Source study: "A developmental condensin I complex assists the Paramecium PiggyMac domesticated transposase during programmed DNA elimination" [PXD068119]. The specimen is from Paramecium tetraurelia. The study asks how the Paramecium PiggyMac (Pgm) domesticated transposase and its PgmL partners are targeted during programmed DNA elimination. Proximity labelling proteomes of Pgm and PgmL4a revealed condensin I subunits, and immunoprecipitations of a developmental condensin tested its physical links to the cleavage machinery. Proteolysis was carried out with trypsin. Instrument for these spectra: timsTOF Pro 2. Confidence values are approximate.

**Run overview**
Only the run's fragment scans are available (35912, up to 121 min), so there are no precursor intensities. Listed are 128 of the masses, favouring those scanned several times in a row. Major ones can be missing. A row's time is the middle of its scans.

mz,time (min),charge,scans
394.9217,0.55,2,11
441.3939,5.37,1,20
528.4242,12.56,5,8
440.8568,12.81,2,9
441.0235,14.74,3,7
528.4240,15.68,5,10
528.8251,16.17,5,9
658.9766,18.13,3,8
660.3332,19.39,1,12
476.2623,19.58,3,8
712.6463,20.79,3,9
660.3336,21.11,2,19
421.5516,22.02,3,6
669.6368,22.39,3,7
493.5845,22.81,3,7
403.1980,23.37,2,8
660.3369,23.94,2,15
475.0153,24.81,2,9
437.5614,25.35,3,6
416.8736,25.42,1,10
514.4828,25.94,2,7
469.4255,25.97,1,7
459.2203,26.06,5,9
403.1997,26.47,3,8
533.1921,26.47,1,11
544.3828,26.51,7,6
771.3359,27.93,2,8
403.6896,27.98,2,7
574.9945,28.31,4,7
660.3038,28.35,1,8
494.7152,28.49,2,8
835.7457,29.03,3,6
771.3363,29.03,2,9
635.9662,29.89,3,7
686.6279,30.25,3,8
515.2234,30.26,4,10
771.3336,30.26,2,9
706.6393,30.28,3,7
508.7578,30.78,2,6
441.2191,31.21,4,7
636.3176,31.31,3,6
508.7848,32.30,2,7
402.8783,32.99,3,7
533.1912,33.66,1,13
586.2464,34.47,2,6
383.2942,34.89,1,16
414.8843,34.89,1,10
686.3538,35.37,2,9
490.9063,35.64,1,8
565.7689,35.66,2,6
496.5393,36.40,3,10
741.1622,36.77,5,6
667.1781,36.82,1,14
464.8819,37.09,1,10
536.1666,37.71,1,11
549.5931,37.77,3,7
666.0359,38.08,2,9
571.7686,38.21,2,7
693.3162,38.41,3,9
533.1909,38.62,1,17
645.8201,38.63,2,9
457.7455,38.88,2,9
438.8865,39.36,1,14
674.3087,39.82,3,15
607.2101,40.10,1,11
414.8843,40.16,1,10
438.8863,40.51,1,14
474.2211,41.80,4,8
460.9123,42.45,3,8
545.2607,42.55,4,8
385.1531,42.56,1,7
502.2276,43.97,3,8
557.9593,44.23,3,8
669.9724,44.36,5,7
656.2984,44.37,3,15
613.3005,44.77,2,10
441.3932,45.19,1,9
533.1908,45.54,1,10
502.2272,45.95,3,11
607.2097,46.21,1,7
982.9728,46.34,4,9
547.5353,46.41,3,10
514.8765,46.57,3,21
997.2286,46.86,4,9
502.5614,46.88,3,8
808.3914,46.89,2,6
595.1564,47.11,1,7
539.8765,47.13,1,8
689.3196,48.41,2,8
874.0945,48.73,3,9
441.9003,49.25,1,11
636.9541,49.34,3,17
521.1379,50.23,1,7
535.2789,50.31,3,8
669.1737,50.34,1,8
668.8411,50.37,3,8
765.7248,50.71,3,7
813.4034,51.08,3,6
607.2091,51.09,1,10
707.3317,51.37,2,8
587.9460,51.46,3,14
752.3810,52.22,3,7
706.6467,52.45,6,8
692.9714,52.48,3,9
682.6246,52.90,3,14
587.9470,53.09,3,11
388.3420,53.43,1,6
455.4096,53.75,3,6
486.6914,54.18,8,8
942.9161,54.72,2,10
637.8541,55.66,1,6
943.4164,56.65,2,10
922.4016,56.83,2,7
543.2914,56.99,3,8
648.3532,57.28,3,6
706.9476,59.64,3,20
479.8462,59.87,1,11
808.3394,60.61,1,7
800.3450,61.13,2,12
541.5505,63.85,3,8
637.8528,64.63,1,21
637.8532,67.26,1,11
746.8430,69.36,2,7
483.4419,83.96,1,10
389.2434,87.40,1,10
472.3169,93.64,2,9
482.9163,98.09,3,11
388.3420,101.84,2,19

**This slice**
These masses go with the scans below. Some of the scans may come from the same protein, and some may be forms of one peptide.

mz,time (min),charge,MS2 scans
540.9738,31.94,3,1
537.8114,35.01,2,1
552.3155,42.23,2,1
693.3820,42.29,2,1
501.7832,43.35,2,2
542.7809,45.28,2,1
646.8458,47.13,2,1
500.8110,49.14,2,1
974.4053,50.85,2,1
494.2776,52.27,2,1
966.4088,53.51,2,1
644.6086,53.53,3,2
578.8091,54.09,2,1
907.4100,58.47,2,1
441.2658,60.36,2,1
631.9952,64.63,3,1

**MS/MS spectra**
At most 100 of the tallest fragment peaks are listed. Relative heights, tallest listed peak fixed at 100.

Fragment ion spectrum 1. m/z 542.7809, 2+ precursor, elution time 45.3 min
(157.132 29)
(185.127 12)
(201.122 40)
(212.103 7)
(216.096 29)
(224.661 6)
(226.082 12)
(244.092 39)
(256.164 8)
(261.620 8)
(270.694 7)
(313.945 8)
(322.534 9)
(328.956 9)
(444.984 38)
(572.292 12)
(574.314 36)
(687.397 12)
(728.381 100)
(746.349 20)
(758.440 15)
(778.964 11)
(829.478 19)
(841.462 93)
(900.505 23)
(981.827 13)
Peptide candidates:
* NELGVNPWR: fairly confident, 90%
Source protein: ADP,ATP carrier protein (GSPATT00024459001, A0E8W1)
Matched peaks: y6 at 728.381, y7 at 841.462, b2 at 244.092, a2 at 216.096, b2-H2O at 226.082, y4 at 572.292, internal NP at 212.103

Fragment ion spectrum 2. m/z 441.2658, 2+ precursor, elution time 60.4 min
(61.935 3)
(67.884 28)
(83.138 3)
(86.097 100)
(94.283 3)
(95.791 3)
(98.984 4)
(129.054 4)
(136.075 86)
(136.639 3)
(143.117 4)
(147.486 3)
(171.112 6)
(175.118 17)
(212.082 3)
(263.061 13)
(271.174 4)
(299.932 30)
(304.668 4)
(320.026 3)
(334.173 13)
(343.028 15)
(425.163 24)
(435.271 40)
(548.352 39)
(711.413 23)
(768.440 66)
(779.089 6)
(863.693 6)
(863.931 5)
Peptide candidates:
* LGYLFIR: fairly confident, 95%
Source protein: ADP,ATP carrier protein (GSPATT00024459001, A0E8W1)
Matched peaks: Imm-L/I at 86.097, Imm-Y at 136.075, y6 at 768.440, y3 at 435.271, y4 at 548.352, y5 at 711.413, y1 at 175.118, b3 at 334.173, b2 at 171.112, a2 at 143.117, y2-NH3 at 271.174

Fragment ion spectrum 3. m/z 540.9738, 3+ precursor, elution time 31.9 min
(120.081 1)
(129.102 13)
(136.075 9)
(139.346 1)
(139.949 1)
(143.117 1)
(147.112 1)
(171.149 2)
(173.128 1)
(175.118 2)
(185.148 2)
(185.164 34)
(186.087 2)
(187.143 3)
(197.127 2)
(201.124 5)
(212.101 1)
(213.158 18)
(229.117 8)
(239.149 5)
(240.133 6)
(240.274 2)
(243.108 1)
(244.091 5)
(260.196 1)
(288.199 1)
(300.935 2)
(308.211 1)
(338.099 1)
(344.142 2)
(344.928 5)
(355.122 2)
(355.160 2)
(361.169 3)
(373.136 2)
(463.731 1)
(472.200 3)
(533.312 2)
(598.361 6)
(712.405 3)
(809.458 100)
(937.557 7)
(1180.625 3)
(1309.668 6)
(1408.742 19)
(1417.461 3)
Peptide candidates:
* IVVEDQKPNPNVIR: confident, 99%
Source protein: DNA/RNA-binding protein Alba-like domain-containing protein (GSPATT00033275001, A0BY05)
Matched peaks: y7 at 809.458, a2 at 185.164, y12 at 1408.742, b2 at 213.158, internal VE at 229.117, y8 at 937.557, y5 at 598.361, y11 at 1309.668, internal DQ at 244.091, internal VE-CO at 201.124, y10 at 1180.625, y6 at 712.405, internal VEDQ at 472.200, y9^2+ at 533.312, y1 at 175.118, internal VED at 344.142, y2 at 288.199, internal PN at 212.101

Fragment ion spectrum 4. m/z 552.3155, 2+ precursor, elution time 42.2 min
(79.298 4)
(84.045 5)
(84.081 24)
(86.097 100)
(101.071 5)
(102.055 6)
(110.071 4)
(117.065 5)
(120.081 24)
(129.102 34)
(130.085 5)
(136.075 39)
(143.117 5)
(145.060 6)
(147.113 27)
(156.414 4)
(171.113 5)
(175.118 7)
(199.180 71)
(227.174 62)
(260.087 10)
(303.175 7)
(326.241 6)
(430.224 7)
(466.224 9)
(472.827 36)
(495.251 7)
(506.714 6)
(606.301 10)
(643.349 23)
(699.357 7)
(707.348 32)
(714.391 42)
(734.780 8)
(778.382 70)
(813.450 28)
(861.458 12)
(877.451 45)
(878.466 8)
Peptide candidates:
* LLVATNLM(ox)GR: confident, 99%
Source protein: RNA helicase (GSPATT00005317001, A0BPV0)
Matched peaks: Imm-L/I at 86.097, a2 at 199.180, y7 at 778.382, b2 at 227.174, y8 at 877.451, y6 at 707.348, y8-CH4SO at 813.450, y6-CH4SO at 643.349, y5 at 606.301, y1 at 175.118, y8-H2O^2+ at 430.224, b3 at 326.241, internal VA at 171.113, internal VA-CO at 143.117

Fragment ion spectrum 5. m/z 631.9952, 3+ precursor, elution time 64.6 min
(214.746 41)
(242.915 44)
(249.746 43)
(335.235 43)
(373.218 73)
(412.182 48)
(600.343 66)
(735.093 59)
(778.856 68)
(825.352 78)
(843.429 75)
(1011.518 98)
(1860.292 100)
Peptide candidates:
* EPGFLEPLPADQVQPTR: fairly confident, 90%
Source protein: DNA/RNA-binding protein Alba-like domain-containing protein (GSPATT00033275001, A0BY05)
Matched peaks: y9 at 1011.518, y7 at 843.429, y3 at 373.218, y5 at 600.343, internal PADQ at 412.182

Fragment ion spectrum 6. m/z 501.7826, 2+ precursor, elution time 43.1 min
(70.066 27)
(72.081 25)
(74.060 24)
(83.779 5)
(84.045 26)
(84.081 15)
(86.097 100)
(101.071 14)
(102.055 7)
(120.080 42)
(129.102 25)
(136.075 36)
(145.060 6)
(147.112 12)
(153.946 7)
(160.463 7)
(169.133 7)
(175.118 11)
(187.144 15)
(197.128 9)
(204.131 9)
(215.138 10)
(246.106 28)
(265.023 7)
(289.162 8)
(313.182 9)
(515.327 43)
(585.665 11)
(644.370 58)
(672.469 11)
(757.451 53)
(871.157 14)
Peptide candidates:
* SGTLELLNR: confident, 99%
Source protein: Uncharacterized protein (GSPATT00004629001, A0BI90)
Matched peaks: Imm-L/I at 86.097, y5 at 644.370, y6 at 757.451, y4 at 515.327, b3 at 246.106, Imm-E-H2O at 84.045, Imm-T at 74.060, internal TL-CO at 187.144, y1 at 175.118, internal TL at 215.138, internal TL-H2O at 197.128, y2 at 289.162, Imm-E at 102.055, b2 at 145.060

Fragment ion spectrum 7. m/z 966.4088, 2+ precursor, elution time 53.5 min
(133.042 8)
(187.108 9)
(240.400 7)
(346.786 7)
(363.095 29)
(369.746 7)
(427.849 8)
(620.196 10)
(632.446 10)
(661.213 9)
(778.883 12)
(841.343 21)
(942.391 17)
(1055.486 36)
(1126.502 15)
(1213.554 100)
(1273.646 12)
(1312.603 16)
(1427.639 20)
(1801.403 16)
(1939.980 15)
Peptide candidates:
* C(cam)SDAADVSALTSANC(cam)FDK: fairly confident, 90%
Source protein: Mini antigen (GSPATT00009130001, A0CPM1)
Matched peaks: y11 at 1213.554, y9 at 1055.486, b3 at 363.095, y7 at 841.343, y13 at 1427.639, y8 at 942.391, y12 at 1312.603, y10 at 1126.502, b6 at 620.196, internal VS at 187.108, a1 at 133.042

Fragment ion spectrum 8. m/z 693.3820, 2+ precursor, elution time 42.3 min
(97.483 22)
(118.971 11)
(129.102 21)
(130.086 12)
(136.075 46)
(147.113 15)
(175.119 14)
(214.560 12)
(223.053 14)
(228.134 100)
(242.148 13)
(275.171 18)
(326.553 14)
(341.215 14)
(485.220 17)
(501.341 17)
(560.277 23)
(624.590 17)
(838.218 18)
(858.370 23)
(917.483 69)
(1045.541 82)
Peptide candidates:
* LNIQC(cam)QQLIQK: confident, 98%
Source protein: GOLD domain-containing protein (GSPATT00032076001, A0BTH7)
Matched peaks: b2 at 228.134, y8 at 1045.541, y7 at 917.483, y1-H2O at 129.102, y2 at 275.171, y4 at 501.341, y1 at 147.113, b3 at 341.215, internal IQ at 242.148, y1-NH3 at 130.086

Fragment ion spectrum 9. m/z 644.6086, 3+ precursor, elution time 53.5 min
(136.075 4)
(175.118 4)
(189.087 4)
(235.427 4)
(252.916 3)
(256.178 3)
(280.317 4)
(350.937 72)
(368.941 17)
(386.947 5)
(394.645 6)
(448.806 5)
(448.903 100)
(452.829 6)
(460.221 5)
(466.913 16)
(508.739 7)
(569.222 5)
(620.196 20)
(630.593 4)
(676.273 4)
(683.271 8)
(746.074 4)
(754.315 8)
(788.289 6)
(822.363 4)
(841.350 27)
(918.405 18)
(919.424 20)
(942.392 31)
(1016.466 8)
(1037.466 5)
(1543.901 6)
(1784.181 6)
The same neutral mass as scan 7, at another charge and at about the same time. Shared peaks include that scan's b6, y7 and y8.
Peptide candidates:
* C(cam)SDAADVSALTSANC(cam)FDK: fairly confident, 90%
Source protein: Mini antigen (GSPATT00009130001, A0CPM1)
Matched peaks: y8 at 942.392, y7 at 841.350, b6 at 620.196, y5 at 683.271, y6 at 754.315, b8-H2O at 788.289, y9-H2O at 1037.466

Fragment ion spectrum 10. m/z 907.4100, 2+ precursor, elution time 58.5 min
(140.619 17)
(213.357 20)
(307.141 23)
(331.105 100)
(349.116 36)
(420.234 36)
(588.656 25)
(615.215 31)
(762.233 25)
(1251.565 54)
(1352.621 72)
Peptide candidates:
* C(cam)STITDQDVC(cam)TILC(cam)K: tentative, 55%
* C(cam)STITDQDVC(cam)TLLC(cam)K: doubtful, 35%
Source protein: Mini antigen (GSPATT00009130001, A0CPM1)
Matched peaks (top candidate): b3-H2O at 331.105, y11 at 1352.621, y10 at 1251.565, y3 at 420.234, b3 at 349.116, y2 at 307.141

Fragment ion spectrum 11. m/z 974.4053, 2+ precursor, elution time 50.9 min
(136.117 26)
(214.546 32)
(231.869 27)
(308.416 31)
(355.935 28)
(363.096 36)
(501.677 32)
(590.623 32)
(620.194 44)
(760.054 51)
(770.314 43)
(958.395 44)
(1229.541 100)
Peptide candidates:
* C(cam)SDAADVSALTSSNC(cam)FDK: fairly confident, 90%
Source protein: a variant or close relative of Mini antigen (GSPATT00009130001, A0CPM1)
Matched peaks: y11 at 1229.541, y8 at 958.395, b6 at 620.194, y6 at 770.314, b3 at 363.096

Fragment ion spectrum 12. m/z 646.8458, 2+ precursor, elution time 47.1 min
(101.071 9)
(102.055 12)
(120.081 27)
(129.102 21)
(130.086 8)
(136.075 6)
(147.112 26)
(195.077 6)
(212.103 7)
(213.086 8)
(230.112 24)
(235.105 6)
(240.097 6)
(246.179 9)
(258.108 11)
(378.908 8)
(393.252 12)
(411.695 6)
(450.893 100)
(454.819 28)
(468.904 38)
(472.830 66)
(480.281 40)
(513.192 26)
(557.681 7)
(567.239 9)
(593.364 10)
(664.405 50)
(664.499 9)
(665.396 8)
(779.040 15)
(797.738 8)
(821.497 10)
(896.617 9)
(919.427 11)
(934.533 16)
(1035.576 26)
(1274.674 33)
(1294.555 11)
Peptide candidates:
* QETNGVAISFVK: confident, 99%
Source protein: RNA helicase (GSPATT00005317001, A0BPV0)
Matched peaks: y6 at 664.405, y4 at 480.281, Imm-F at 120.081, b5-NH3 at 513.192, y1 at 147.112, y10 at 1035.576, a2 at 230.112, y1-H2O at 129.102, y9 at 934.533, y3 at 393.252, Imm-E at 102.055, b2 at 258.108, y5 at 593.364, y2 at 246.179, a1 at 101.071, y1-NH3 at 130.086, b2-H2O at 240.097, internal SF at 235.105

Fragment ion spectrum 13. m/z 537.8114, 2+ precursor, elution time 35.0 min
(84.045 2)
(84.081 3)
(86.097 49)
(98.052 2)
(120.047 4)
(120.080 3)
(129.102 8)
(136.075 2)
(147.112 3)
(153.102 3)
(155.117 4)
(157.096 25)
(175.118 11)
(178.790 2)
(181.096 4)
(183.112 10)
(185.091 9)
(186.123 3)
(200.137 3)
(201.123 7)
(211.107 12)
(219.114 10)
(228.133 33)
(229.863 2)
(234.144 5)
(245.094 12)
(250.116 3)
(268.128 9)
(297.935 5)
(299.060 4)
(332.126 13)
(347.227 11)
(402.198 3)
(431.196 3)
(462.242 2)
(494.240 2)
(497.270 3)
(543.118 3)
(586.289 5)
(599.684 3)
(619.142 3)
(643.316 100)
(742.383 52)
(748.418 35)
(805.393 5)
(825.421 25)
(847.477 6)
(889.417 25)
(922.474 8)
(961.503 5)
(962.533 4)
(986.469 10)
Peptide candidates:
* LNVSNTVLSK: confident, 99%
Source protein: glutamine--tRNA ligase (GSPATT00032125001, A0BTM6)
Matched peaks: Imm-L/I at 86.097, y7 at 748.418, b2 at 228.133, b2-NH3 at 211.107, y3 at 347.227, y1-H2O at 129.102, y8 at 847.477, y2 at 234.144, internal VSNT at 402.198, Imm-K-NH3 at 84.081, a2 at 200.137, y1 at 147.112

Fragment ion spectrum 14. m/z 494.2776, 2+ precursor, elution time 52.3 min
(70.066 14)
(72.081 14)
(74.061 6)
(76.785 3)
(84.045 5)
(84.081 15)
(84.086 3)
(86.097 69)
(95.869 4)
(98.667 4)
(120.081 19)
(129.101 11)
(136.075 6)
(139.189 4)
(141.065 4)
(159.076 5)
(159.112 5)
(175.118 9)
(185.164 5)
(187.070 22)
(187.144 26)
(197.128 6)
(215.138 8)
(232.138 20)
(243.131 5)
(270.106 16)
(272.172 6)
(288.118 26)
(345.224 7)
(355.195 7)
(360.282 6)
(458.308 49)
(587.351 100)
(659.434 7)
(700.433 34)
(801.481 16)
Peptide candidates:
* ADTLELLGR: confident, 99%
Source protein: Uncharacterized protein (GSPATT00004629001, A0BI90)
Matched peaks: y5 at 587.351, Imm-L/I at 86.097, y4 at 458.308, y6 at 700.433, b3 at 288.118, internal TL-CO at 187.144, b2 at 187.070, y2 at 232.138, b3-H2O at 270.106, y7 at 801.481, y1 at 175.118, internal TL at 215.138, y3 at 345.224, Imm-T at 74.061, internal TL-H2O at 197.128, a2 at 159.076, Imm-E-H2O at 84.045, internal LE at 243.131

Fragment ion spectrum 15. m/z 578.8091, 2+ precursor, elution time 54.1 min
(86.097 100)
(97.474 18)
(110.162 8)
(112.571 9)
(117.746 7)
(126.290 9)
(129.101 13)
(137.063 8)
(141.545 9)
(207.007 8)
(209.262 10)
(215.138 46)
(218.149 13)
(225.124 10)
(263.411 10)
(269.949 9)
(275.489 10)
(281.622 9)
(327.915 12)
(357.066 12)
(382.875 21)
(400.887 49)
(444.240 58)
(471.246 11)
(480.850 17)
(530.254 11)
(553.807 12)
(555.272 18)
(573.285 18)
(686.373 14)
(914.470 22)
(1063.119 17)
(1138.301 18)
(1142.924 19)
Peptide candidates:
* ELDLLEPEAK: confident, 99%
Source protein: Chromosome undetermined scaffold_106, whole genome shotgun sequence (GSPATT00026924001, A0BGJ6)
Matched peaks: Imm-L/I at 86.097, y4 at 444.240, a2 at 215.138, y8 at 914.470, y5 at 573.285, y5-H2O at 555.272, y6 at 686.373, y2 at 218.149, y1-H2O at 129.101, b4 at 471.246, b2-H2O at 225.124

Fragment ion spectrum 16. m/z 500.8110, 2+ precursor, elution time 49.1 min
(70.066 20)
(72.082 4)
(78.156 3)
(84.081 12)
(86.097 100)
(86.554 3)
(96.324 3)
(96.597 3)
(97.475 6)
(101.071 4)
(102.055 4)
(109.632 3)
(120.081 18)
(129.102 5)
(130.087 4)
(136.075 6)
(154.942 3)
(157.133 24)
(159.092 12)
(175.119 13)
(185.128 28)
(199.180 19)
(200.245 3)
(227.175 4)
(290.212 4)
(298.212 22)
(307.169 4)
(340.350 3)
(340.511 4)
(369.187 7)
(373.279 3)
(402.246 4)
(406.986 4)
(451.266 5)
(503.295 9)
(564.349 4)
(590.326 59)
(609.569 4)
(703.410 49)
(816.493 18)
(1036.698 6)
Peptide candidates:
* ALILSTLNR: confident, 99%
Source protein: Uncharacterized protein (GSPATT00004629001, A0BI90)
Matched peaks: Imm-L/I at 86.097, y5 at 590.326, y6 at 703.410, b2 at 185.128, a2 at 157.133, b3 at 298.212, internal LI-CO at 199.180, y7 at 816.493, y1 at 175.119, y4 at 503.295, y3 at 402.246, internal LI at 227.175

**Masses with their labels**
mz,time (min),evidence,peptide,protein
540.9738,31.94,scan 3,IVVEDQKPNPNVIR,DNA/RNA-binding protein Alba-like domain-containing protein (A0BY05)
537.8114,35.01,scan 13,LNVSNTVLSK,glutamine--tRNA ligase (A0BTM6)
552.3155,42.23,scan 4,LLVATNLM(ox)GR,RNA helicase (A0BPV0)
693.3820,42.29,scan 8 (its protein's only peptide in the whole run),LNIQC(cam)QQLIQK,GOLD domain-containing protein (A0BTH7) (rests on one peptide)
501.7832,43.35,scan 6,SGTLELLNR,Uncharacterized protein (A0BI90)
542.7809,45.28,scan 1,NELGVNPWR,"ADP,ATP carrier protein (A0E8W1)"
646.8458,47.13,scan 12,QETNGVAISFVK,RNA helicase (A0BPV0)
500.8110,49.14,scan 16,ALILSTLNR,Uncharacterized protein (A0BI90)
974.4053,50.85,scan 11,C(cam)SDAADVSALTSSNC(cam)FDK,a variant or close relative of Mini antigen (A0CPM1)
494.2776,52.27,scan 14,ADTLELLGR,Uncharacterized protein (A0BI90)
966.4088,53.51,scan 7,C(cam)SDAADVSALTSANC(cam)FDK,Mini antigen (A0CPM1)
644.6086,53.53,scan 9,C(cam)SDAADVSALTSANC(cam)FDK,Mini antigen (A0CPM1)
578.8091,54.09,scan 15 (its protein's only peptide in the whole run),ELDLLEPEAK,"Chromosome undetermined scaffold_106, whole genome shotgun sequence (A0BGJ6) (rests on one peptide)"
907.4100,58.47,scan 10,C(cam)STITDQDVC(cam)TILC(cam)K (I or L uncertain),Mini antigen (A0CPM1)
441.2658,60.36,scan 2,LGYLFIR,"ADP,ATP carrier protein (A0E8W1)"
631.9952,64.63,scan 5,EPGFLEPLPADQVQPTR,DNA/RNA-binding protein Alba-like domain-containing protein (A0BY05)

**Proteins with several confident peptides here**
- Scans 1 and 2: 2 peptides of ADP,ATP carrier protein (GSPATT00024459001, A0E8W1). These scans cover residues 55-63 and 90-96 of its 202 residues.
- Scans 3 and 5: 2 peptides of DNA/RNA-binding protein Alba-like domain-containing protein (GSPATT00033275001, A0BY05). These scans cover residues 10-23 and 131-147 of its 321 residues.
- Scans 4 and 12: 2 peptides of RNA helicase (GSPATT00005317001, A0BPV0). These scans cover residues 378-387 and 419-430 of its 471 residues.
- Scans 6, 14 and 16: 3 peptides of Uncharacterized protein (GSPATT00004629001, A0BI90). These scans cover residues 618-626, 652-660 and 978-986 of its 1062 residues.
- Scans 7, 9, 10 and 11: 3 peptides of Mini antigen (GSPATT00009130001, A0CPM1) or of its close relatives.